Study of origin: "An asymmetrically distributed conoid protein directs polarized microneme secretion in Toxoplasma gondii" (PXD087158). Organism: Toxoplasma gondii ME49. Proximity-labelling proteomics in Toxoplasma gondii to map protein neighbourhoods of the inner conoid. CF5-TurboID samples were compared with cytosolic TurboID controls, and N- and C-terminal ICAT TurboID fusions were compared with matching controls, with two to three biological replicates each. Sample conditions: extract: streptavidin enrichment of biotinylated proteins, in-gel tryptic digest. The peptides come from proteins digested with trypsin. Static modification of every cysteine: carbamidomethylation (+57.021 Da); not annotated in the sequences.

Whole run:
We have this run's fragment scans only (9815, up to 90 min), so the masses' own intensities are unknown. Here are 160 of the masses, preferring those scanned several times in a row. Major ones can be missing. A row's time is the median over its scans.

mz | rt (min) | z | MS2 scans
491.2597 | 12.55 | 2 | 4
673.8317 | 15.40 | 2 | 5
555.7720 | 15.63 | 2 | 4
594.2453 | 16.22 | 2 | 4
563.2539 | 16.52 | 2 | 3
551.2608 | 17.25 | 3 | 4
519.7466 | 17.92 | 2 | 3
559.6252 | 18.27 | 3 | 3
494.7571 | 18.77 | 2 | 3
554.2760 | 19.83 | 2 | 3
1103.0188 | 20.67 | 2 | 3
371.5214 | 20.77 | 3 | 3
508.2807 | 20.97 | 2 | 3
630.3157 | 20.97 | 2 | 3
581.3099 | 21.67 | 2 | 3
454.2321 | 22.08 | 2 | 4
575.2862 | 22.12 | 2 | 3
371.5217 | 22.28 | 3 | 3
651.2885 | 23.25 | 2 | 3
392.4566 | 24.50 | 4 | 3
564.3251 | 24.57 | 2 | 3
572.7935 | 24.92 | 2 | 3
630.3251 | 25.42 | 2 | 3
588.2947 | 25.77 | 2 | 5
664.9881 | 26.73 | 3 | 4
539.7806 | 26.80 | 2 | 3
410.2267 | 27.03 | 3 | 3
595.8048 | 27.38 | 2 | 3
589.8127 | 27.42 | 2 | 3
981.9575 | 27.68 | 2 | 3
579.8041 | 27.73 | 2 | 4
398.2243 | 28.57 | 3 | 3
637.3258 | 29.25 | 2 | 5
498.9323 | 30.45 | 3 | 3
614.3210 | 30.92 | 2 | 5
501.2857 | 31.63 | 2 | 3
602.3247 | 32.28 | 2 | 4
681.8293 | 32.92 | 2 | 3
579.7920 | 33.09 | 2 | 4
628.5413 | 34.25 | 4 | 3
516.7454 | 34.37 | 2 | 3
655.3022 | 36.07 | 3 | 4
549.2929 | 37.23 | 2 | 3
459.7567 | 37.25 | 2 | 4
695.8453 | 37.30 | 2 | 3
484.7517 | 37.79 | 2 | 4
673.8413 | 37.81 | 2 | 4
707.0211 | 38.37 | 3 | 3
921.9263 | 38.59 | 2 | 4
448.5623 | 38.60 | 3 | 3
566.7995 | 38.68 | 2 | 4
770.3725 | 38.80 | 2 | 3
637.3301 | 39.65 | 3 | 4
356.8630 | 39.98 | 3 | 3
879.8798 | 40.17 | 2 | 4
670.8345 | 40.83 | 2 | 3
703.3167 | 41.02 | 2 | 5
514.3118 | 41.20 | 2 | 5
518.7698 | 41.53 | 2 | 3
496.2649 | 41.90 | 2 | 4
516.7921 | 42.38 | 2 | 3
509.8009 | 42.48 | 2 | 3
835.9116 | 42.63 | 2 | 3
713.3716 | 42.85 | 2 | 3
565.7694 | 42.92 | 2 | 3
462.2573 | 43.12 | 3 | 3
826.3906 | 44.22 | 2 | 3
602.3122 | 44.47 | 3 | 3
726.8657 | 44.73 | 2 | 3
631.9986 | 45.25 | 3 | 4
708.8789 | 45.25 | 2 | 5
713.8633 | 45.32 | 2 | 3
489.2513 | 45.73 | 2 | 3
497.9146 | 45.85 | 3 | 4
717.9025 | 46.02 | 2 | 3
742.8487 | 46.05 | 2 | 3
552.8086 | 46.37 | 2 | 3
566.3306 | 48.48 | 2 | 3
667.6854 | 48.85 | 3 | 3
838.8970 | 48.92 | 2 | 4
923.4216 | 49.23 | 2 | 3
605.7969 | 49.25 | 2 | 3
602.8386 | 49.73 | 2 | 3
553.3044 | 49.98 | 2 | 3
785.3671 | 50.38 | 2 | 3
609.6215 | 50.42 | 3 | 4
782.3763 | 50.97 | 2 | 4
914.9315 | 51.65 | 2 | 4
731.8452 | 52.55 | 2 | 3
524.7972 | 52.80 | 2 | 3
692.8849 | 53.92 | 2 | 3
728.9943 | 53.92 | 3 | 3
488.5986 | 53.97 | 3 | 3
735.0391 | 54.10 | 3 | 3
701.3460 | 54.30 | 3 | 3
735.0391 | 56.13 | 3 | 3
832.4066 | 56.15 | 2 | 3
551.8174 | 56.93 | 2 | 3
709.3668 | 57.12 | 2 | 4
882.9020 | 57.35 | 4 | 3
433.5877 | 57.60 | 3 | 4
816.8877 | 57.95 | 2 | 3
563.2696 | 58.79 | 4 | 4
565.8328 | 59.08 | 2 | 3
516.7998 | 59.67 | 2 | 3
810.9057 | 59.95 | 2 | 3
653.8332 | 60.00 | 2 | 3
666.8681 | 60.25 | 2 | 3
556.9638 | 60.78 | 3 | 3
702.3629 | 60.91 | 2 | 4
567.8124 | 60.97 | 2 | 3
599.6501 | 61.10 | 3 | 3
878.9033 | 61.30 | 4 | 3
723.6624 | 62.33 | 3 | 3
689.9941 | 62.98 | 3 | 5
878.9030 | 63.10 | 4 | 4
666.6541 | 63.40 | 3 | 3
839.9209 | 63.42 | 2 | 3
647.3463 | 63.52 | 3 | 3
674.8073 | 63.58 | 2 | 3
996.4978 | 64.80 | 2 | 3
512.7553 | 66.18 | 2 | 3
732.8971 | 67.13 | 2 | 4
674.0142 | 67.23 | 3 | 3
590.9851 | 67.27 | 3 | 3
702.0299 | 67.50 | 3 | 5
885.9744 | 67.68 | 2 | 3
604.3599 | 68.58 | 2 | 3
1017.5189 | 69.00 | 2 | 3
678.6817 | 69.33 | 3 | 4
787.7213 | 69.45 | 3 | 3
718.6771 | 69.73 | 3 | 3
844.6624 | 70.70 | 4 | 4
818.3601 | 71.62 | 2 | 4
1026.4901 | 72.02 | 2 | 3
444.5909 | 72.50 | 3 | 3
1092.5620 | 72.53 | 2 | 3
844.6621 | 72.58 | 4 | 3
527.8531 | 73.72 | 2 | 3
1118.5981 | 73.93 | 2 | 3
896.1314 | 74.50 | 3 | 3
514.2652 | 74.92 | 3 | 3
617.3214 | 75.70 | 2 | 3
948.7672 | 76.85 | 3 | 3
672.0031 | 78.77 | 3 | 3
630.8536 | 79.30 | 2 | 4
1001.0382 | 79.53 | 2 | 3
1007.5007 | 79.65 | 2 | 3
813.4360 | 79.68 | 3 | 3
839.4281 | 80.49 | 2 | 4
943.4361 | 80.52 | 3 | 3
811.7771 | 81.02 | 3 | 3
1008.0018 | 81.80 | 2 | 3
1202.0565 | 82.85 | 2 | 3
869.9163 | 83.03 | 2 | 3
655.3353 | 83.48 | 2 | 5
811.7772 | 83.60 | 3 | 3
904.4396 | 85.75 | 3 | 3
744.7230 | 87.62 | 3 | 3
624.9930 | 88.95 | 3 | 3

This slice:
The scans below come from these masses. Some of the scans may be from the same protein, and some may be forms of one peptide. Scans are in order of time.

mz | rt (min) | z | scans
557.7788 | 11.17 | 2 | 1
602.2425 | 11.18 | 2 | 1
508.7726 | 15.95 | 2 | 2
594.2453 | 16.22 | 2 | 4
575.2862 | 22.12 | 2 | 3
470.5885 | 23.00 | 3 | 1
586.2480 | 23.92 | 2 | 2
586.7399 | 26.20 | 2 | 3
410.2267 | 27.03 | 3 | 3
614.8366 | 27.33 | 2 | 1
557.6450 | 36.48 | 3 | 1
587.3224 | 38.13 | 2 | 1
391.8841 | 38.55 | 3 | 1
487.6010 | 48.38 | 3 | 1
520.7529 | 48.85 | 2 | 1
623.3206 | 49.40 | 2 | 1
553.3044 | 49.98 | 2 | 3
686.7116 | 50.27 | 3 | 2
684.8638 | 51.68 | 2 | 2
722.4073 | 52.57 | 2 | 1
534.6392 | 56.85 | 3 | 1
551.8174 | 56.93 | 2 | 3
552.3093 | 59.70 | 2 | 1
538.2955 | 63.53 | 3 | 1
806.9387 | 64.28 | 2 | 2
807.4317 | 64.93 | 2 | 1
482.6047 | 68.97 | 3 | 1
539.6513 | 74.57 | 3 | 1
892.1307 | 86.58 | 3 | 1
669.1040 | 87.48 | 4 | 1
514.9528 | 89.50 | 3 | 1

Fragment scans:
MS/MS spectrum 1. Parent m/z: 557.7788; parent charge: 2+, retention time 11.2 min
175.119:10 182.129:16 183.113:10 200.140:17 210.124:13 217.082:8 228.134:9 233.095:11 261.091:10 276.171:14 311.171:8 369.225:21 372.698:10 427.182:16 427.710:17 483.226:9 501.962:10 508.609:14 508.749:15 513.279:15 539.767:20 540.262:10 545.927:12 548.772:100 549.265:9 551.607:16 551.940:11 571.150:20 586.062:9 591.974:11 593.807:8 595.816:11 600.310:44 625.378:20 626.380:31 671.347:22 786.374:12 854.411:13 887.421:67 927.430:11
Putative peptide: QVTDASGSPPR
Match confidence: 99%
Annotation: 175.119 (y1+) | 200.140 (a2+) | 210.124 (b2-H2O+) | 217.082 (internal TD) | 228.134 (b2+) | 311.171 (b3-H2O+) | 369.225 (y3+) | 427.182 (b4-NH3+) | 513.279 (y5+) | 548.772 (p-H2O++) | 549.265 (p-NH3++) | 600.310 (y6+) | 671.347 (y7+) | 786.374 (y8+) | 887.421 (y9+)

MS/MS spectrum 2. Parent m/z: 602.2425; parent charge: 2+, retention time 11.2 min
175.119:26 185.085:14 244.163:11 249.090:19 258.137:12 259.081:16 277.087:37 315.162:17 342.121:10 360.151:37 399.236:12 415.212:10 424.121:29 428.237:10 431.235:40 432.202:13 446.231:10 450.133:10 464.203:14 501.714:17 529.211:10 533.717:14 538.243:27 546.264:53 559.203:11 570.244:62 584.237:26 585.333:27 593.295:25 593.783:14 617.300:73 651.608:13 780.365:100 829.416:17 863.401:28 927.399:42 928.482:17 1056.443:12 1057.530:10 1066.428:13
Putative peptide: M(ox)EM(ox)YADANAR
Match confidence: 99%
Annotation: 175.119 (y1+) | 249.090 (a2+) | 277.087 (b2+) | 424.121 (b3+) | 431.235 (y4+) | 432.202 (y8-CH4SO++) | 464.203 (y8++) | 546.264 (y5+) | 570.244 (p-CH4SO++) | 617.300 (y6+) | 780.365 (y7+) | 863.401 (y8-CH4SO+) | 927.399 (y8+) | 1056.443 (y9+)

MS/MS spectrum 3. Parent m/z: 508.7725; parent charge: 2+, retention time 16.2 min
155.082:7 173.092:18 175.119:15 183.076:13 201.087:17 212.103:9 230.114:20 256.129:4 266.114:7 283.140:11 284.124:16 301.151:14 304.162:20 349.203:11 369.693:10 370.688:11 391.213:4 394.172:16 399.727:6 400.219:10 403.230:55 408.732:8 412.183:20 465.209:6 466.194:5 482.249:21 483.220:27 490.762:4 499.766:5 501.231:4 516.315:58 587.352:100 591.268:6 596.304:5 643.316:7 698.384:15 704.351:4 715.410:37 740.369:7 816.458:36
Putative peptide: EATQAIVER
Match confidence: 99%
Annotation: 173.092 (a2+) | 175.119 (y1+) | 183.076 (b2-H2O+) | 201.087 (b2+) | 212.103 (internal TQ-H2O) | 230.114 (internal TQ) | 283.140 (internal ATQ-H2O) | 284.124 (b3-H2O+) | 301.151 (internal ATQ) | 304.162 (y2+) | 349.203 (y6-H2O++) | 399.727 (y7-H2O++) | 400.219 (y7-NH3++) | 403.230 (y3+) | 408.732 (y7++) | 412.183 (b4-H2O+) | 483.220 (b5-H2O+) | 499.766 (p-H2O++) | 501.231 (b5+) | 516.315 (y4+) | 587.352 (y5+) | 596.304 (b6-H2O+) | 698.384 (y6-NH3+) | 715.410 (y6+) | 816.458 (y7+)

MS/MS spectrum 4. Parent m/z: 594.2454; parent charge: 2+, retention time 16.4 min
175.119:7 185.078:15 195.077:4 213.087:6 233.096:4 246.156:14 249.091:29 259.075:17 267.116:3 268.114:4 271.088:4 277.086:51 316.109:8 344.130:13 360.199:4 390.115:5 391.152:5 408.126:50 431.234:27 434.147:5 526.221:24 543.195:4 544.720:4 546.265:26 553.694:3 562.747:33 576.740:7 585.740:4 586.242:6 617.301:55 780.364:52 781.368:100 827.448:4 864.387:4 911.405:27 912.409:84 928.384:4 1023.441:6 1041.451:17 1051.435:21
Against scan 2, the neutral mass is about 15.99 Da lighter. The peaks in common include scan 2's b2+, y1+, y4+, y5+, y6+ and y7+. Moved by the same mass: that scan's b3+ to 408.126, y8+ to 911.405.
Putative peptide: M(ox)EMYADANAR
Match confidence: 99%
Annotation: 175.119 (y1+) | 213.087 (b2-CH4SO+) | 246.156 (y2+) | 249.091 (a2+) | 259.075 (b2-H2O+) | 277.086 (b2+) | 344.130 (b3-CH4SO+) | 360.199 (y3+) | 390.115 (b3-H2O+) | 408.126 (b3+) | 431.234 (y4+) | 546.265 (y5+) | 617.301 (y6+) | 780.364 (y7+) | 911.405 (y8+)

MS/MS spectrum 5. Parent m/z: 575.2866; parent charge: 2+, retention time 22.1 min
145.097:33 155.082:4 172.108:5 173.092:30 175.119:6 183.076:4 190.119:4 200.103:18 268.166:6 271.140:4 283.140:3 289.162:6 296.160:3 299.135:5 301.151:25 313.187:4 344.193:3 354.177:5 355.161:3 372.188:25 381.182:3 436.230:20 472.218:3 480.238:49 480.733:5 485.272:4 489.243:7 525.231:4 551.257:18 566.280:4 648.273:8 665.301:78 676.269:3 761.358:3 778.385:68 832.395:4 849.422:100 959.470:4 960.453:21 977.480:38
Putative peptide: TAQAINDFNR
Match confidence: 99%
Annotation: 145.097 (a2+) | 155.082 (b2-H2O+) | 172.108 (internal AQ-CO) | 173.092 (b2+) | 175.119 (y1+) | 200.103 (internal AQ) | 271.140 (internal AQA) | 283.140 (b3-H2O+) | 289.162 (y2+) | 301.151 (b3+) | 313.187 (internal QAI) | 344.193 (a4+) | 354.177 (b4-H2O+) | 355.161 (b4-NH3+) | 372.188 (b4+) | 381.182 (y6-NH3++) | 436.230 (y3+) | 480.238 (y8-H2O++) | 480.733 (y8-NH3++) | 485.272 (b5+) | 489.243 (y8++) | 551.257 (y4+) | 566.280 (p-H2O++) | 648.273 (y5-NH3+) | 665.301 (y5+) | 761.358 (y6-NH3+) | 778.385 (y6+) | 832.395 (y7-NH3+) | 849.422 (y7+) | 959.470 (y8-H2O+) | 960.453 (y8-NH3+) | 977.480 (y8+)

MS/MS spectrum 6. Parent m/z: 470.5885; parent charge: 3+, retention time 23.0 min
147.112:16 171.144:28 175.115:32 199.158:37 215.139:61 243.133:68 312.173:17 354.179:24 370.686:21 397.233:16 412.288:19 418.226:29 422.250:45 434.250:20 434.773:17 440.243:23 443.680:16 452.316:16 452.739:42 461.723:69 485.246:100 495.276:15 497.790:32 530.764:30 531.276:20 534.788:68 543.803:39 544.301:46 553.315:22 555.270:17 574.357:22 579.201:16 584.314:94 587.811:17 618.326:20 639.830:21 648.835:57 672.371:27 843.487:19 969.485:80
Putative peptide: IEVVSSNQLQHR
Match confidence: 99%
Annotation: 215.139 (a2+) | 243.133 (b2+) | 312.173 (y2+) | 440.243 (y3+) | 485.246 (y8++) | 534.788 (y9++) | 553.315 (y4+) | 584.314 (y10++) | 618.326 (b11++) | 639.830 (y11-H2O++) | 648.835 (y11++) | 969.485 (y8+)

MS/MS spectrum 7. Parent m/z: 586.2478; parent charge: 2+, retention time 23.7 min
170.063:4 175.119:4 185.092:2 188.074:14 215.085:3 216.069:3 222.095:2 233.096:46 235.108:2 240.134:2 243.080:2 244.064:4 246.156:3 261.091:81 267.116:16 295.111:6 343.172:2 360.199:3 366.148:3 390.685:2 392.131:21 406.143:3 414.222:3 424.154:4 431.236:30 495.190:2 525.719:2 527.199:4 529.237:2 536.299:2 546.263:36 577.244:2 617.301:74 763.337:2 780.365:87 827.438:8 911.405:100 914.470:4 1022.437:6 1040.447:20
Compared with scan 4, the neutral mass is about 16.00 Da lighter. Recurring here: scan 4's y1+, y2+, y3+, y4+, y5+, y6+, y7+ and y8+. Moved by the same mass: scan 4's b2+ to 261.091, b3+ to 392.131.
Putative peptide: MEMYADANAR
Match confidence: 99%
Annotation: 175.119 (y1+) | 233.096 (a2+) | 235.108 (internal YA) | 243.080 (b2-H2O+) | 246.156 (y2+) | 261.091 (b2+) | 267.116 (internal MY-CO) | 295.111 (internal MY) | 343.172 (y3-NH3+) | 360.199 (y3+) | 366.148 (internal MYA) | 390.685 (y7++) | 392.131 (b3+) | 406.143 (internal EMY-H2O) | 424.154 (internal EMY) | 431.236 (y4+) | 495.190 (internal EMYA) | 529.237 (y5-NH3+) | 546.263 (y5+) | 577.244 (p-H2O++) | 617.301 (y6+) | 763.337 (y7-NH3+) | 780.365 (y7+) | 911.405 (y8+) | 1022.437 (y9-H2O+) | 1040.447 (y9+)

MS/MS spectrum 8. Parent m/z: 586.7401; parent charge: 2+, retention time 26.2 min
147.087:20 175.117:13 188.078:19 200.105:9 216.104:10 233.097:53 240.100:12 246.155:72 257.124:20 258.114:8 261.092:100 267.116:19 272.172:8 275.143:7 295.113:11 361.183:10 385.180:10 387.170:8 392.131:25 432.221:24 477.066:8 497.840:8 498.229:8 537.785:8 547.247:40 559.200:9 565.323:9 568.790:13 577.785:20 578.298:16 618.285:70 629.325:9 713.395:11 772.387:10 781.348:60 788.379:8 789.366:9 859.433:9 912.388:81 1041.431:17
Compared with scan 7, the neutral mass is about 0.98 Da heavier. Recurring here: that scan's b2+, b3+, y1+ and y2+. Moved by the same mass: scan 7's y3+ to 361.183, y4+ to 432.221, y5+ to 547.247, y6+ to 618.285, y7+ to 781.348.
Putative peptide: MEMYADAN(deam)AR
Match confidence: 99%
Annotation: 175.117 (y1+) | 233.097 (a2+) | 246.155 (y2+) | 261.092 (b2+) | 267.116 (internal MY-CO) | 295.113 (internal MY) | 361.183 (y3+) | 392.131 (b3+) | 432.221 (y4+) | 547.247 (y5+) | 618.285 (y6+) | 781.348 (y7+) | 912.388 (y8+) | 1041.431 (y9+)

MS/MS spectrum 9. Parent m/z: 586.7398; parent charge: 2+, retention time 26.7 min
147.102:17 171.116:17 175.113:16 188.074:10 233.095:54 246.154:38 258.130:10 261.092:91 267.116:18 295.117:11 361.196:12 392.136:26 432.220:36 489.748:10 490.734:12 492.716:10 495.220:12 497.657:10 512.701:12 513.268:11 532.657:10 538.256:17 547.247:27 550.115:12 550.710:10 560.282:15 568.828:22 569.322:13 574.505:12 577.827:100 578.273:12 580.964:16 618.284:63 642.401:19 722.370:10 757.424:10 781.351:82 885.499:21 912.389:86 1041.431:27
Same precursor as scan 8. Recurring here: scan 8's b2+, y2+, y4+, y5+, y6+, y7+, y8+ and y9+.
Putative peptide: MEMYADAN(deam)AR
Match confidence: 99%
Annotation: 233.095 (a2+) | 246.154 (y2+) | 261.092 (b2+) | 432.220 (y4+) | 512.701 (y9-NH3++) | 547.247 (y5+) | 618.284 (y6+) | 781.351 (y7+) | 912.389 (y8+) | 1041.431 (y9+)

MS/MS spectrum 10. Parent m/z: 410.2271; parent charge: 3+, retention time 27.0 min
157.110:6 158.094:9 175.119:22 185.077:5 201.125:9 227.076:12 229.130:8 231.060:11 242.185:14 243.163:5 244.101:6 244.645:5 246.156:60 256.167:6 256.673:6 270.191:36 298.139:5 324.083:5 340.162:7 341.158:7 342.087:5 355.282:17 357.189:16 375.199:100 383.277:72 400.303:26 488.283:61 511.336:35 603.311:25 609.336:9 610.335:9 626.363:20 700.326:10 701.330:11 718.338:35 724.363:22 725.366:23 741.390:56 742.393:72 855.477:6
Putative peptide: RLLQDDLEAR
Match confidence: 99%
Annotation: 157.110 (y1-H2O+) | 158.094 (y1-NH3+) | 175.119 (y1+) | 229.130 (y2-NH3+) | 231.060 (internal DD) | 244.645 (y4++) | 246.156 (y2+) | 270.191 (b2+) | 355.282 (a3+) | 357.189 (y3-H2O+) | 375.199 (y3+) | 383.277 (b3+) | 488.283 (y4+) | 511.336 (b4+) | 603.311 (y5+) | 609.336 (b5-NH3+) | 626.363 (b5+) | 700.326 (y6-H2O+) | 718.338 (y6+) | 724.363 (b6-NH3+) | 741.390 (b6+)

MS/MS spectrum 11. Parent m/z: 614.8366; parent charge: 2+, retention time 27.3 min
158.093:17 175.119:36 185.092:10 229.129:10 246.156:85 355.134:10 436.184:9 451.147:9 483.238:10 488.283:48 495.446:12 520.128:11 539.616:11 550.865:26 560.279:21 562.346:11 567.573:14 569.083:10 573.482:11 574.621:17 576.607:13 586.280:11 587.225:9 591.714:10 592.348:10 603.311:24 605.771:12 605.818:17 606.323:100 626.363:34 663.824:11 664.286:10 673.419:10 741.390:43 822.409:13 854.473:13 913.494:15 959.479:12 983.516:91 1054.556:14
Same neutral mass as scan 10, in a different charge state and at about the same time. Recurring here: scan 10's b5+, b6+, y1+, y2+, y4+ and y5+.
Putative peptide: RLLQDDLEAR
Match confidence: 99%
Annotation: 158.093 (y1-NH3+) | 175.119 (y1+) | 229.129 (y2-NH3+) | 246.156 (y2+) | 488.283 (y4+) | 586.280 (y5-NH3+) | 603.311 (y5+) | 606.323 (p-NH3++) | 626.363 (b5+) | 741.390 (b6+) | 854.473 (b7+) | 959.479 (y8+) | 983.516 (b8+) | 1054.556 (b9+)

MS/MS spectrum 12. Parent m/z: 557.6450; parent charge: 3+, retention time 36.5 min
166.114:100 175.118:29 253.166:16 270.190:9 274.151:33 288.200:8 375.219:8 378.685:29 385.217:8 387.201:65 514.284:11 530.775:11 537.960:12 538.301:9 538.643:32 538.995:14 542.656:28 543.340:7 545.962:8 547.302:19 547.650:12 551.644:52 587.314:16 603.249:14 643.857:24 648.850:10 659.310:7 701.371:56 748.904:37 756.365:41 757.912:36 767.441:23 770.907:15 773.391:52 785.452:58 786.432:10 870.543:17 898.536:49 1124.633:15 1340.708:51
Putative peptide: IRDILSSLPESERR
Match confidence: 99%
Annotation: 166.114 (y2++) | 175.118 (y1+) | 253.166 (b2-NH3+) | 270.190 (b2+) | 274.151 (y4++) | 378.685 (y6-NH3++) | 385.217 (b3+) | 387.201 (y6++) | 530.775 (y9++) | 547.302 (y4+) | 551.644 (p-H2O+++) | 587.314 (y10++) | 643.857 (y11++) | 659.310 (y5-NH3+) | 701.371 (y12++) | 748.904 (b13++) | 756.365 (y6-NH3+) | 767.441 (b7-H2O+) | 770.907 (y13-NH3++) | 773.391 (y6+) | 785.452 (b7+) | 870.543 (a8+) | 898.536 (b8+) | 1124.633 (b10+) | 1340.708 (b12+)

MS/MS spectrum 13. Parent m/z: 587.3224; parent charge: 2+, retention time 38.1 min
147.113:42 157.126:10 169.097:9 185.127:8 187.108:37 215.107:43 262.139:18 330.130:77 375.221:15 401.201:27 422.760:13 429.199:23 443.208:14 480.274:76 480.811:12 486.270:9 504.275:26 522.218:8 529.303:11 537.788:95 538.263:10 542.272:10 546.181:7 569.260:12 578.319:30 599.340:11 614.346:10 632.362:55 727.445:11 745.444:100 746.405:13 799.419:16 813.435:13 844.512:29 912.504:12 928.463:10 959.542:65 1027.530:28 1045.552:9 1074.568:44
Putative peptide: VDDVLKELDK
Match confidence: 99%
Annotation: 147.113 (y1+) | 187.108 (a2+) | 262.139 (y2+) | 330.130 (b3+) | 375.221 (y3+) | 401.201 (a4+) | 422.760 (y7++) | 429.199 (b4+) | 480.274 (y8++) | 537.788 (y9++) | 578.319 (p-H2O++) | 614.346 (y5-H2O+) | 632.362 (y5+) | 745.444 (y6+) | 799.419 (b7+) | 844.512 (y7+) | 912.504 (b8+) | 959.542 (y8+) | 1027.530 (b9+) | 1074.568 (y9+)

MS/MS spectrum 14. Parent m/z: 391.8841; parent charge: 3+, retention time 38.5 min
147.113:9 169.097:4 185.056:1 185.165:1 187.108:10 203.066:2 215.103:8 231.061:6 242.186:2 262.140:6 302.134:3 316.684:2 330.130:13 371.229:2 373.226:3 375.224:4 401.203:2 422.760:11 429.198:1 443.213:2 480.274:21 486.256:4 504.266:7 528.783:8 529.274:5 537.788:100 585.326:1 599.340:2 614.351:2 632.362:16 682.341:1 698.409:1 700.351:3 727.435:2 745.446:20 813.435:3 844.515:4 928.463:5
Same neutral mass as scan 13, in a different charge state and at about the same time. The peaks in common include that scan's y2+, y3+, y5+, y6+, y7+, y7++, y8++ and y9++.
Putative peptide: VDDVLKELDK
Match confidence: 99%
Annotation: 147.113 (y1+) | 187.108 (a2+) | 203.066 (internal DD-CO) | 215.103 (b2+) | 231.061 (internal DD) | 242.186 (internal LK) | 262.140 (y2+) | 302.134 (a3+) | 316.684 (y5++) | 330.130 (b3+) | 371.229 (internal LKE) | 373.226 (y6++) | 375.224 (y3+) | 401.203 (a4+) | 422.760 (y7++) | 429.198 (b4+) | 443.213 (internal DDVL) | 480.274 (y8++) | 486.256 (y4-H2O+) | 504.266 (y4+) | 528.783 (y9-H2O++) | 529.274 (y9-NH3++) | 537.788 (y9++) | 614.351 (y5-H2O+) | 632.362 (y5+) | 727.435 (y6-H2O+) | 745.446 (y6+) | 844.515 (y7+)

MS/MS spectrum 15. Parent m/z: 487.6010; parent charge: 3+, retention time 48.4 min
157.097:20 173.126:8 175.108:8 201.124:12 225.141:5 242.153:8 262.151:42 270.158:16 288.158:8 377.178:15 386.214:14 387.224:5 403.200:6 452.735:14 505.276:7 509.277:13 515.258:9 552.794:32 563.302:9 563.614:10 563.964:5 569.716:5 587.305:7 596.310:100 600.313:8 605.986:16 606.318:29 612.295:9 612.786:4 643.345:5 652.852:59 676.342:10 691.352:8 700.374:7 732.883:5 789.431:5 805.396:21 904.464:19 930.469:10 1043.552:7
Putative peptide: GVISSIVNWKN(deam)SR
Match confidence: 99%
Annotation: 157.097 (b2+) | 201.124 (internal IS) | 262.151 (y2+) | 288.158 (internal ISS) | 377.178 (y3+) | 387.224 (internal VISS) | 403.200 (y6++) | 452.735 (y7++) | 505.276 (y4+) | 509.277 (y8++) | 552.794 (y9++) | 587.305 (y10-H2O++) | 596.310 (y10++) | 652.852 (y11++) | 691.352 (y5+) | 805.396 (y6+) | 904.464 (y7+)

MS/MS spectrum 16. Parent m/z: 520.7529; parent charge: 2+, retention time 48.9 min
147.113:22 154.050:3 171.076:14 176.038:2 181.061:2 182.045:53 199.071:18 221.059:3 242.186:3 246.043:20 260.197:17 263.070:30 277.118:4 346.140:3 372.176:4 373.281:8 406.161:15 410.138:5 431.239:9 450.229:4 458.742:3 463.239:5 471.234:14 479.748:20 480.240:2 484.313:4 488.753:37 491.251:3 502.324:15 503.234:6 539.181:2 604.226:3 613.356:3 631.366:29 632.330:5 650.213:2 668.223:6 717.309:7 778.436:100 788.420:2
Putative peptide: DM(ox)FEEILK
Match confidence: 99%
Annotation: 147.113 (y1+) | 199.071 (b2-CH4SO+) | 242.186 (y2-H2O+) | 260.197 (y2+) | 263.070 (b2+) | 277.118 (internal FE) | 346.140 (b3-CH4SO+) | 372.176 (internal EEI) | 373.281 (y3+) | 406.161 (internal FEE) | 410.138 (b3+) | 431.239 (y7-CH4SO++) | 463.239 (y7++) | 484.313 (y4-H2O+) | 488.753 (p-CH4SO++) | 502.324 (y4+) | 539.181 (b4+) | 604.226 (b5-CH4SO+) | 613.356 (y5-H2O+) | 631.366 (y5+) | 650.213 (b5-H2O+) | 668.223 (b5+) | 717.309 (b6-CH4SO+) | 778.436 (y6+)

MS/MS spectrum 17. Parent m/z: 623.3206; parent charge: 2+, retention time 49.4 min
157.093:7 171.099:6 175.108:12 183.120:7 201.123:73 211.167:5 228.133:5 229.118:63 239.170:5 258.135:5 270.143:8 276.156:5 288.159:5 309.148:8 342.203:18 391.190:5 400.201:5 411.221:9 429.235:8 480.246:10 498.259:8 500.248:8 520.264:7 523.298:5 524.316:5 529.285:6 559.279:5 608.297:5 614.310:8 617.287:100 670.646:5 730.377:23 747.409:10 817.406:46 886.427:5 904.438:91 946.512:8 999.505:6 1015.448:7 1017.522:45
Putative peptide: DILSSLPESER
Match confidence: 99%
Annotation: 201.123 (a2+) | 229.118 (b2+) | 309.148 (y5++) | 342.203 (b3+) | 391.190 (y3+) | 400.201 (y7-H2O++) | 411.221 (b4-H2O+) | 429.235 (b4+) | 498.259 (b5-H2O+) | 614.310 (p-H2O++) | 617.287 (y5+) | 730.377 (y6+) | 817.406 (y7+) | 886.427 (y8-H2O+) | 904.438 (y8+) | 999.505 (y9-H2O+) | 1017.522 (y9+)

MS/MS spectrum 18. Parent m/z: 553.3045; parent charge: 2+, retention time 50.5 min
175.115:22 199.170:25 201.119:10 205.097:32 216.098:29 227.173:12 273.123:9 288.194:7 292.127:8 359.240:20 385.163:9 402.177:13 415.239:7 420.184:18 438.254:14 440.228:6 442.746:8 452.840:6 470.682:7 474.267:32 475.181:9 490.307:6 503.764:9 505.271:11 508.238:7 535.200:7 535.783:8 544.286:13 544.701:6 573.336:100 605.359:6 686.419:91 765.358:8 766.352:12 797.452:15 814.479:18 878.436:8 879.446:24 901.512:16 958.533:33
Putative peptide: FGSQIVDALR
Match confidence: 99%
Annotation: 205.097 (b2+) | 216.098 (internal SQ) | 292.127 (b3+) | 359.240 (y3+) | 402.177 (b4-H2O+) | 420.184 (b4+) | 442.746 (y8-NH3++) | 474.267 (y4+) | 573.336 (y5+) | 686.419 (y6+) | 797.452 (y7-NH3+) | 814.479 (y7+) | 901.512 (y8+) | 958.533 (y9+)

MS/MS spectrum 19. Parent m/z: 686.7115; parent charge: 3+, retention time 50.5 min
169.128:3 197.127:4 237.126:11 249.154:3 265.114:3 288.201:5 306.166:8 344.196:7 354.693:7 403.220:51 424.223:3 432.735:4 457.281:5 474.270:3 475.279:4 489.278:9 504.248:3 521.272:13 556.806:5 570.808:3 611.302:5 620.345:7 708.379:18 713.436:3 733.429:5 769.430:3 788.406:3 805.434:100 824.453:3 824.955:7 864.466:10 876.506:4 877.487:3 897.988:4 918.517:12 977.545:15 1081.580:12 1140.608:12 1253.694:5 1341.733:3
Putative peptide: TYKQPVFIYIPPHGELR
Match confidence: 99%
Annotation: 197.127 (internal PV) | 237.126 (a2+) | 288.201 (y2+) | 306.166 (y5++) | 344.196 (internal PVF) | 354.693 (y6++) | 403.220 (y7++) | 424.223 (b7-NH3++) | 432.735 (b7++) | 457.281 (internal PVFI) | 474.270 (y4+) | 489.278 (b8++) | 504.248 (b4-NH3+) | 521.272 (b4+) | 570.808 (b9++) | 620.345 (internal PVFIY) | 708.379 (y6+) | 733.429 (internal PVFIYI) | 769.430 (y13++) | 788.406 (y7-NH3+) | 805.434 (y7+) | 824.453 (y14-H2O++) | 864.466 (b7+) | 918.517 (y8+) | 977.545 (b8+) | 1081.580 (y9+) | 1140.608 (b9+) | 1253.694 (b10+) | 1341.733 (y11+)

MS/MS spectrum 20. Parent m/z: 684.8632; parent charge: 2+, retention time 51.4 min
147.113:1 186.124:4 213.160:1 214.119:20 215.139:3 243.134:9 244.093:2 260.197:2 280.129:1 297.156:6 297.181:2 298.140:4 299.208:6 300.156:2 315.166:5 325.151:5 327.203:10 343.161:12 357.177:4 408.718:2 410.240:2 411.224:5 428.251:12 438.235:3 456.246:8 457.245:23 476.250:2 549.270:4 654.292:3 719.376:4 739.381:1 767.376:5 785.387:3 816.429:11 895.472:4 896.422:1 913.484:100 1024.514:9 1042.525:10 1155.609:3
Putative peptide: GGVLEPPGICEIK
Match confidence: 99%
Annotation: 147.113 (y1+) | 186.124 (a3+) | 213.160 (internal VL) | 214.119 (b3+) | 215.139 (internal LE-CO) | 243.134 (internal LE) | 260.197 (y2+) | 299.208 (a4+) | 327.203 (b4+) | 408.718 (y7++) | 428.251 (a5+) | 438.235 (b5-H2O+) | 456.246 (b5+) | 457.245 (y8++) | 549.270 (y4+) | 654.292 (internal PPGICE) | 719.376 (y6+) | 816.429 (y7+) | 895.472 (y8-H2O+) | 913.484 (y8+) | 1024.514 (y9-H2O+) | 1042.525 (y9+) | 1155.609 (y10+)

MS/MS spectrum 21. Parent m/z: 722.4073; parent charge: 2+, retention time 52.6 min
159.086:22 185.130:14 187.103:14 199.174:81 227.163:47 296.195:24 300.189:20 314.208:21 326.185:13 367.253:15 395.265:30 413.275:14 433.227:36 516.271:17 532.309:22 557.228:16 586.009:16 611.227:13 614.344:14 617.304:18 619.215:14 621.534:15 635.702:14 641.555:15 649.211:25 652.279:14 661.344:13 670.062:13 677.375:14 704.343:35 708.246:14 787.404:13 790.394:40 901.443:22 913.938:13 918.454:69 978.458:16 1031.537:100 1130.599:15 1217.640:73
Putative peptide: LLSVLQEEVTGQK
Match confidence: 99%
Annotation: 296.195 (b3-H2O+) | 300.189 (internal LSV) | 314.208 (b3+) | 395.265 (b4-H2O+) | 413.275 (b4+) | 516.271 (y9++) | 532.309 (y5+) | 661.344 (y6+) | 790.394 (y7+) | 918.454 (y8+) | 1031.537 (y9+) | 1130.599 (y10+) | 1217.640 (y11+)

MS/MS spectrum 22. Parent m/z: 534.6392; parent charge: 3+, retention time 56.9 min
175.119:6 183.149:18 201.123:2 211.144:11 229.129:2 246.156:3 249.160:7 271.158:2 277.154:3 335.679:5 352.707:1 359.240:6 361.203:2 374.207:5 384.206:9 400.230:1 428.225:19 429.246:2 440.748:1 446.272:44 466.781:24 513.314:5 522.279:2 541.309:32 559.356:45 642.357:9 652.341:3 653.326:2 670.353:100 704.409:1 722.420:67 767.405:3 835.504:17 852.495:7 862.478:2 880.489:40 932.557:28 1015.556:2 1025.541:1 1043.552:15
Putative peptide: REAALEPLYLSIAR
Match confidence: 99%
Annotation: 175.119 (y1+) | 183.149 (internal PL-CO) | 201.123 (internal LS) | 211.144 (internal PL) | 229.129 (y2-NH3+) | 246.156 (y2+) | 249.160 (internal LY-CO) | 271.158 (b5++) | 277.154 (internal LY) | 335.679 (b6++) | 352.707 (y6-H2O++) | 359.240 (y3+) | 374.207 (internal PLY) | 384.206 (b7++) | 400.230 (a4+) | 428.225 (b4+) | 429.246 (y4-NH3+) | 440.748 (b8++) | 446.272 (y4+) | 466.781 (y8++) | 513.314 (a5+) | 522.279 (b9++) | 541.309 (b5+) | 559.356 (y5+) | 642.357 (a6+) | 652.341 (b6-H2O+) | 653.326 (b6-NH3+) | 670.353 (b6+) | 704.409 (y6-H2O+) | 722.420 (y6+) | 767.405 (b7+) | 835.504 (y7+) | 852.495 (a8+) | 862.478 (b8-H2O+) | 880.489 (b8+) | 932.557 (y8+) | 1015.556 (a9+) | 1025.541 (b9-H2O+) | 1043.552 (b9+)

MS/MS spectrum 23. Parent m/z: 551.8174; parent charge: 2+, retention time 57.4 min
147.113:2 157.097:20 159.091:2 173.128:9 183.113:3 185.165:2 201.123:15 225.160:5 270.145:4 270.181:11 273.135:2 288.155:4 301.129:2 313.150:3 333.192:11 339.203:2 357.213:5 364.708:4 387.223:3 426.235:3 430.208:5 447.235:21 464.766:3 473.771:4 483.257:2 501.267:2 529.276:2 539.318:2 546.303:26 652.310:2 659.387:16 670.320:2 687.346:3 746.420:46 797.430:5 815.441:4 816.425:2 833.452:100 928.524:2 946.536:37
Relative to scan 15, this peptide measures about 358.16 Da lighter. The peaks in common include that scan's b2+. Shifted by that mass, divided by the ion's charge: that scan's y4+ to 147.113 (y1+ here), y5+ to 333.192 (y2+ here), y6+ to 447.235 (y3+ here), y7+ to 546.303 (y4+ here), y11++ to 473.771 (y8++ here).
Putative peptide: GVISSIVNWK
Match confidence: 99%
Annotation: 147.113 (y1+) | 157.097 (b2+) | 159.091 (imm(W)) | 173.128 (internal IS-CO) | 183.113 (internal IS-H2O) | 201.123 (internal IS) | 270.145 (internal ISS-H2O) | 270.181 (b3+) | 273.135 (internal NW-CO) | 288.155 (internal ISS) | 301.129 (internal NW) | 333.192 (y2+) | 339.203 (b4-H2O+) | 357.213 (b4+) | 364.708 (y6-H2O++) | 387.223 (internal VISS) | 426.235 (b5-H2O+) | 430.208 (y3-NH3+) | 447.235 (y3+) | 464.766 (y8-H2O++) | 473.771 (y8++) | 529.276 (y4-NH3+) | 539.318 (b6-H2O+) | 546.303 (y4+) | 659.387 (y5+) | 746.420 (y6+) | 815.441 (y7-H2O+) | 816.425 (y7-NH3+) | 833.452 (y7+) | 928.524 (y8-H2O+) | 946.536 (y8+)

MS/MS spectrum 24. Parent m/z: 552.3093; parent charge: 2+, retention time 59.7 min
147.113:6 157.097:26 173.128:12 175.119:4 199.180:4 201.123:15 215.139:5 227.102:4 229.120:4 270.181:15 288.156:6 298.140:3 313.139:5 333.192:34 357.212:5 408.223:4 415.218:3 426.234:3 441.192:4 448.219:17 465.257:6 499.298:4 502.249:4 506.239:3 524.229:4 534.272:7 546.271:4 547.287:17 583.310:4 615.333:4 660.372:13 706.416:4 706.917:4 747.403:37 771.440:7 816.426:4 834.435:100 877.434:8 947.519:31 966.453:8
Relative to scan 23, the neutral mass is about 0.98 Da heavier. Shared peaks include scan 23's b2+, b3+, b4+, y1+ and y2+. Shifted by that mass: scan 23's y3+ to 448.219, y4+ to 547.287, y5+ to 660.372, y6+ to 747.403, y7+ to 834.435.
Putative peptide: GVISSIVN(deam)WK
Match confidence: 99%
Annotation: 147.113 (y1+) | 157.097 (b2+) | 173.128 (internal IS-CO) | 201.123 (internal IS) | 270.181 (b3+) | 288.156 (internal ISS) | 333.192 (y2+) | 357.212 (b4+) | 415.218 (internal SIVN(deam)) | 426.234 (b5-H2O+) | 448.219 (y3+) | 465.257 (y8-H2O++) | 547.287 (y4+) | 660.372 (y5+) | 747.403 (y6+) | 816.426 (y7-H2O+) | 834.435 (y7+) | 947.519 (y8+)

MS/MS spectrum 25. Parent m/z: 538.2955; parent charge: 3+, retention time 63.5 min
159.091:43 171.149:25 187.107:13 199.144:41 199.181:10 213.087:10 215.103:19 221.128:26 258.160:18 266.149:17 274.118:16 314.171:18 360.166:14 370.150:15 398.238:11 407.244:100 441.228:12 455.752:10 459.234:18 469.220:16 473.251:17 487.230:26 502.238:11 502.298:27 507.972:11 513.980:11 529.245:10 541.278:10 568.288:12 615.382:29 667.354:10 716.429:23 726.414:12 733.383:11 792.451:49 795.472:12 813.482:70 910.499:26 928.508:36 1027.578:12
Putative peptide: GGSWVVVDPTINLQK
Match confidence: 99%
Annotation: 159.091 (imm(W)) | 171.149 (internal VV-CO) | 187.107 (internal VD-CO) | 199.144 (internal VV) | 213.087 (internal DP) | 215.103 (internal VD) | 274.118 (internal SW) | 314.171 (internal VVD) | 370.150 (b4-H2O+) | 398.238 (y7-H2O++) | 407.244 (y7++) | 455.752 (y8-H2O++) | 459.234 (a5+) | 469.220 (b5-H2O+) | 487.230 (b5+) | 502.298 (y4+) | 568.288 (b6-H2O+) | 615.382 (y5+) | 667.354 (b7-H2O+) | 716.429 (y6+) | 795.472 (y7-H2O+) | 813.482 (y7+) | 910.499 (y8-H2O+) | 928.508 (y8+) | 1027.578 (y9+)

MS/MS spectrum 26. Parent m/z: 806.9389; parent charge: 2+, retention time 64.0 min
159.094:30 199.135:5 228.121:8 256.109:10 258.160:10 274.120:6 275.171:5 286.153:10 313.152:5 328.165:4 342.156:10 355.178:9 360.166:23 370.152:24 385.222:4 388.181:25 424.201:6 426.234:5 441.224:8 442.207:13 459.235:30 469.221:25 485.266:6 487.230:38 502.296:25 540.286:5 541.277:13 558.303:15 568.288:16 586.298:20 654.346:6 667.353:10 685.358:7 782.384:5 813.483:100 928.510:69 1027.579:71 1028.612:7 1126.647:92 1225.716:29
Same neutral mass as scan 25, in a different charge state and at about the same time. The peaks in common include scan 25's b5+, y4+, y7+, y8+ and y9+.
Putative peptide: GGSWVVVDPTINLQK
Match confidence: 99%
Annotation: 159.094 (imm(W)) | 256.109 (internal SW-H2O) | 258.160 (internal WV-CO) | 274.120 (internal SW) | 275.171 (y2+) | 286.153 (internal WV) | 370.152 (b4-H2O+) | 385.222 (internal WVV) | 426.234 (internal PTIN) | 459.235 (a5+) | 469.221 (b5-H2O+) | 487.230 (b5+) | 502.296 (y4+) | 558.303 (a6+) | 568.288 (b6-H2O+) | 586.298 (b6+) | 667.353 (b7-H2O+) | 782.384 (b8-H2O+) | 813.483 (y7+) | 928.510 (y8+) | 1027.579 (y9+) | 1126.647 (y10+) | 1225.716 (y11+)

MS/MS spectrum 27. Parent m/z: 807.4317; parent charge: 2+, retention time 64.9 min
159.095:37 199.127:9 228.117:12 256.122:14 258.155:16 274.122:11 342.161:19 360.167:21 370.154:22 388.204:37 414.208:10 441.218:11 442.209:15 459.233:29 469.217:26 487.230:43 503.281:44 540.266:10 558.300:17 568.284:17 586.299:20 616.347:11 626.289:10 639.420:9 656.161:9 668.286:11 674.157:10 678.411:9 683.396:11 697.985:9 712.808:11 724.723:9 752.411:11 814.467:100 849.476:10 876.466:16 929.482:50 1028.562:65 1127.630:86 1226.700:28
Against scan 25, this peptide measures about 0.98 Da heavier. Recurring here: scan 25's b5+. Shifted by that mass: that scan's y4+ to 503.281, y7+ to 814.467, y9+ to 1028.562.
Putative peptide: GGSWVVVDPTIN(deam)LQK
Match confidence: 60%
Other candidates: GGSWVVVDPTINLQ(deam)K 25%
Annotation for the first candidate: 370.154 (b4-H2O+) | 459.233 (a5+) | 469.217 (b5-H2O+) | 487.230 (b5+) | 503.281 (y4+) | 558.300 (a6+) | 568.284 (b6-H2O+) | 586.299 (b6+) | 814.467 (y7+) | 1028.562 (y9+) | 1127.630 (y10+) | 1226.700 (y11+)

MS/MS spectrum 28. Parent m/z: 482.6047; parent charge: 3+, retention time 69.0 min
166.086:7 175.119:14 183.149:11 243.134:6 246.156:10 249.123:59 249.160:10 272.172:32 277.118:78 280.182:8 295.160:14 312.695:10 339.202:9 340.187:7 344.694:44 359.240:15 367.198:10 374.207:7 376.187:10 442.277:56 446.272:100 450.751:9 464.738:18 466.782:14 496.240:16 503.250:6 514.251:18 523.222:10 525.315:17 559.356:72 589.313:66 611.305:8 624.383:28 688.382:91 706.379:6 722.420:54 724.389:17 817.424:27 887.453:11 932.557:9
Compared with scan 22, the neutral mass is about 156.10 Da lighter. Shared peaks include that scan's y1+, y2+, y3+, y4+, y5+, y6+, y8+ and y8++. Moved by the same mass: scan 22's b6+ to 514.251 (b5+ here), b7+ to 611.305 (b6+ here), b8+ to 724.389 (b7+ here), b9+ to 887.453 (b8+ here).
Putative peptide: EAALEPLYLSIAR
Match confidence: 99%
Annotation: 175.119 (y1+) | 246.156 (y2+) | 280.182 (y5++) | 340.187 (internal LEP) | 359.240 (y3+) | 367.198 (b4-H2O+) | 374.207 (internal PLY) | 446.272 (y4+) | 466.782 (y8++) | 496.240 (b5-H2O+) | 503.250 (internal EPLY) | 514.251 (b5+) | 559.356 (y5+) | 611.305 (b6+) | 706.379 (b7-H2O+) | 722.420 (y6+) | 724.389 (b7+) | 887.453 (b8+) | 932.557 (y8+)

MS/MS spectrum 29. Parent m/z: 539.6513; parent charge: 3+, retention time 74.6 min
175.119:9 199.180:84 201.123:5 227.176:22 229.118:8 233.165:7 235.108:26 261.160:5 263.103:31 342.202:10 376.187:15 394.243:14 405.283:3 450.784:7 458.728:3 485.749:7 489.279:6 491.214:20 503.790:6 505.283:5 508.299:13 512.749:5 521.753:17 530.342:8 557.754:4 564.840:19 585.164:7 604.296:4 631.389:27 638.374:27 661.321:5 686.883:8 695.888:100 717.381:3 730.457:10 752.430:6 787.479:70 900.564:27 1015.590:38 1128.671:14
Putative peptide: LIDFLDLGVTNLKR
Match confidence: 99%
Annotation: 175.119 (y1+) | 199.180 (a2+) | 201.123 (internal VT) | 227.176 (b2+) | 229.118 (internal ID) | 233.165 (internal FL-CO) | 235.108 (internal DF-CO) | 261.160 (internal FL) | 263.103 (internal DF) | 342.202 (b3+) | 376.187 (internal IDF) | 394.243 (y7++) | 450.784 (y8++) | 491.214 (internal DFLD) | 508.299 (y9++) | 530.342 (y4+) | 564.840 (y10++) | 631.389 (y5+) | 638.374 (y11++) | 686.883 (y12-H2O++) | 695.888 (y12++) | 717.381 (b6+) | 730.457 (y6+) | 752.430 (y13++) | 787.479 (y7+) | 900.564 (y8+) | 1015.590 (y9+) | 1128.671 (y10+)

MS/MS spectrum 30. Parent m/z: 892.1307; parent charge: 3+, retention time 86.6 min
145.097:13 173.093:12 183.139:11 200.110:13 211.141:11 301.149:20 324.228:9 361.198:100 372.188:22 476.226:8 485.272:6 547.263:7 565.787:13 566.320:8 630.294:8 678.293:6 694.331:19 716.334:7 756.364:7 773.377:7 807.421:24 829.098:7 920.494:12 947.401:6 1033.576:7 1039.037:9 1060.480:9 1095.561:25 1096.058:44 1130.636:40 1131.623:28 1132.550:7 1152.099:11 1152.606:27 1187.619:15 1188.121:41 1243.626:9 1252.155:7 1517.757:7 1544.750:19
Relative to scan 5, the neutral mass is about 1524.81 Da heavier. Shared peaks include scan 5's b2+, b3+, b4+ and b5+.
Putative peptide: TAQAINDFNRGENLPLIIFAN(deam)WR
Match confidence: 99%
Annotation: 145.097 (a2+) | 173.093 (b2+) | 301.149 (b3+) | 324.228 (internal LPL) | 361.198 (y2+) | 372.188 (b4+) | 476.226 (y3+) | 485.272 (b5+) | 547.263 (y4+) | 694.331 (y5+) | 716.334 (b13++) | 807.421 (y6+) | 920.494 (y7+) | 1033.576 (y8+) | 1095.561 (y18++) | 1096.058 (y18++ 13C) | 1130.636 (y9+) | 1152.099 (y19++) | 1152.606 (y19++ 13C) | 1187.619 (y20++) | 1188.121 (y20++ 13C) | 1544.750 (b14+)

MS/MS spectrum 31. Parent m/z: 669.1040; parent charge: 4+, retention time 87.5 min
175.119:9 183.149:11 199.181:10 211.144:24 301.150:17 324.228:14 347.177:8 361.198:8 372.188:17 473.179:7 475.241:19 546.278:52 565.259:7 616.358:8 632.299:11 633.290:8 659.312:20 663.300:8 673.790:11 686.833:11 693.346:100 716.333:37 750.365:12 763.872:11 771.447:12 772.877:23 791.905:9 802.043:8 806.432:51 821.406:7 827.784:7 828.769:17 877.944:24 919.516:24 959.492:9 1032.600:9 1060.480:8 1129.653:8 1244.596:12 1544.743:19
Against scan 30, the neutral mass is about 0.98 Da lighter. The peaks in common include that scan's b3+, b4+, b13++, b14+ and y2+. Shifted by that mass: that scan's y3+ to 475.241, y4+ to 546.278, y5+ to 693.346, y6+ to 806.432, y7+ to 919.516.
Putative peptide: TAQAINDFNRGENLPLIIFANWR
Match confidence: 99%
Annotation: 175.119 (y1+) | 183.149 (internal LP-CO) | 211.144 (internal LP) | 301.150 (b3+) | 324.228 (internal LPL) | 347.177 (y5++) | 361.198 (y2+) | 372.188 (b4+) | 475.241 (y3+) | 546.278 (y4+) | 659.312 (b12++) | 693.346 (y5+) | 716.333 (b13++) | 763.872 (b14-H2O++) | 772.877 (b14++) | 806.432 (y6+) | 821.406 (b15++) | 877.944 (b16++) | 919.516 (y7+) | 1032.600 (y8+) | 1129.653 (y9+) | 1544.743 (b14+)

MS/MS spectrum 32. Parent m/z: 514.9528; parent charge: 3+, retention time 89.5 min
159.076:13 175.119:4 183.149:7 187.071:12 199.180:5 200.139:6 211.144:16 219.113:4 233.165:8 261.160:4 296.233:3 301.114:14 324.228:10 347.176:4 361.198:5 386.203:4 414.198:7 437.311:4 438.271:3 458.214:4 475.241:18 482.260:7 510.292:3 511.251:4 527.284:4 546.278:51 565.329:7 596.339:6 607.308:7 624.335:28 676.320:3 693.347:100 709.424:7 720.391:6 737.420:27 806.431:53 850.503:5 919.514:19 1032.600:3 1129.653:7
Compared with scan 31, the neutral mass is about 1130.55 Da lighter. The peaks in common include that scan's y3+, y4+, y5+, y5++, y6+, y7+, y8+ and y9+. Shifted by that mass: scan 31's b14+ to 414.198 (b4+ here).
Putative peptide: GENLPLIIFANWR
Match confidence: 99%
Annotation: 159.076 (a2+) | 175.119 (y1+) | 183.149 (internal LP-CO) | 187.071 (b2+) | 211.144 (internal LP) | 219.113 (internal FA) | 233.165 (internal IF-CO) | 261.160 (internal IF) | 301.114 (b3+) | 324.228 (internal LPL) | 347.176 (y5++) | 361.198 (y2+) | 386.203 (a4+) | 414.198 (b4+) | 437.311 (internal LPLI) | 438.271 (internal NLPL) | 458.214 (y3-NH3+) | 475.241 (y3+) | 511.251 (b5+) | 546.278 (y4+) | 565.329 (y9++) | 596.339 (a6+) | 607.308 (b6-NH3+) | 624.335 (b6+) | 676.320 (y5-NH3+) | 693.347 (y5+) | 709.424 (a7+) | 720.391 (b7-NH3+) | 737.420 (b7+) | 806.431 (y6+) | 850.503 (b8+) | 919.514 (y7+) | 1032.600 (y8+) | 1129.653 (y9+)

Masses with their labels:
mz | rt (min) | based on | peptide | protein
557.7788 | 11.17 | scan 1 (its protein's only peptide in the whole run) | QVTDASGSPPR | Kelch repeat-containing protein (S8FEK9) (rests on one peptide)
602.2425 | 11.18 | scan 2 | M(ox)EM(ox)YADANAR | Acetyl-CoA carboxylase ACC1 (A0A7J6KFZ0)
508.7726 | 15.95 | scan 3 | EATQAIVER | Acetyl-CoA carboxylase ACC1 (A0A7J6KFZ0)
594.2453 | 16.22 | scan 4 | M(ox)EMYADANAR | Acetyl-CoA carboxylase ACC1 (A0A7J6KFZ0)
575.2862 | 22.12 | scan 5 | TAQAINDFNR | Acetyl-CoA carboxylase ACC1 (A0A7J6KFZ0)
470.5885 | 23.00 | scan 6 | IEVVSSNQLQHR | RNA helicase (S8EUA0)
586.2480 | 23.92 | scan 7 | MEMYADANAR | Acetyl-CoA carboxylase ACC1 (A0A7J6KFZ0)
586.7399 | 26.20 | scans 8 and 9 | MEMYADAN(deam)AR | Acetyl-CoA carboxylase ACC1 (A0A7J6KFZ0)
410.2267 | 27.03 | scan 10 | RLLQDDLEAR | Acetyl-CoA carboxylase ACC1 (A0A7J6KFZ0)
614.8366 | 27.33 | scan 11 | RLLQDDLEAR | Acetyl-CoA carboxylase ACC1 (A0A7J6KFZ0)
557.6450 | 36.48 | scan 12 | IRDILSSLPESERR | Acetyl-CoA carboxylase ACC1 (A0A7J6KFZ0)
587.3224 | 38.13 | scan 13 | VDDVLKELDK | Acetyl-CoA carboxylase ACC1 (A0A7J6KFZ0)
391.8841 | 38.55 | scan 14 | VDDVLKELDK | Acetyl-CoA carboxylase ACC1 (A0A7J6KFZ0)
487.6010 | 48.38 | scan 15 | GVISSIVNWKN(deam)SR | Acetyl-CoA carboxylase ACC1 (A0A7J6KFZ0)
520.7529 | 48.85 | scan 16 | DM(ox)FEEILK | Acetyl-CoA carboxylase ACC1 (A0A7J6KFZ0)
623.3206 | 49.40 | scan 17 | DILSSLPESER | Acetyl-CoA carboxylase ACC1 (A0A7J6KFZ0)
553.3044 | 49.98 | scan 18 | FGSQIVDALR | Acetyl-CoA carboxylase ACC1 (A0A7J6KFZ0)
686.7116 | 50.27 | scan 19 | TYKQPVFIYIPPHGELR | Acetyl-CoA carboxylase ACC1 (A0A7J6KFZ0)
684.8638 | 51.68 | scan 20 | GGVLEPPGICEIK | Acetyl-CoA carboxylase ACC1 (A0A7J6KFZ0)
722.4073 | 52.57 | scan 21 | LLSVLQEEVTGQK | RNA helicase (S8EUA0)
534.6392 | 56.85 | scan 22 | REAALEPLYLSIAR | Acetyl-CoA carboxylase ACC1 (A0A7J6KFZ0)
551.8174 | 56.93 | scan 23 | GVISSIVNWK | Acetyl-CoA carboxylase ACC1 (A0A7J6KFZ0)
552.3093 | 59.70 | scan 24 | GVISSIVN(deam)WK | Acetyl-CoA carboxylase ACC1 (A0A7J6KFZ0)
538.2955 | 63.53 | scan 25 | GGSWVVVDPTINLQK | Acetyl-CoA carboxylase ACC1 (A0A7J6KFZ0)
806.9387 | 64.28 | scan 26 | GGSWVVVDPTINLQK | Acetyl-CoA carboxylase ACC1 (A0A7J6KFZ0)
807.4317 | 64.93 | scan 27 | GGSWVVVDPTIN(deam)LQK (site uncertain) | Acetyl-CoA carboxylase ACC1 (A0A7J6KFZ0)
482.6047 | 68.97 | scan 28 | EAALEPLYLSIAR | Acetyl-CoA carboxylase ACC1 (A0A7J6KFZ0)
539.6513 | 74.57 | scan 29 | LIDFLDLGVTNLKR | RNA helicase (S8EUA0)
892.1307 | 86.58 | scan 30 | TAQAINDFNRGENLPLIIFAN(deam)WR | Acetyl-CoA carboxylase ACC1 (A0A7J6KFZ0)
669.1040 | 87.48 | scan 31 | TAQAINDFNRGENLPLIIFANWR | Acetyl-CoA carboxylase ACC1 (A0A7J6KFZ0)
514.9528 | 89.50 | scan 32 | GENLPLIIFANWR | Acetyl-CoA carboxylase ACC1 (A0A7J6KFZ0)

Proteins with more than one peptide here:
- Scans 2, 3, 4, 5, 7, 8, 9, 10, 11, 12, 13, 14, 15, 16, 17, 18, 19, 20, 22, 23, 24, 25, 26, 27, 28, 30, 31 and 32: 18 peptides of Acetyl-CoA carboxylase ACC1 (TGRH88_000360, A0A7J6KFZ0). These scans cover residues 2308-2330, 2338-2410, 2423-2432, 2453-2466, 2482-2494, 2504-2513, 2558-2566 and 2576-2589 of its 2600 residues.
- Scans 6, 21 and 29: 3 peptides of RNA helicase (TGME49_313240, S8EUA0). These scans cover residues 523-536 and 613-637 of its 784 residues.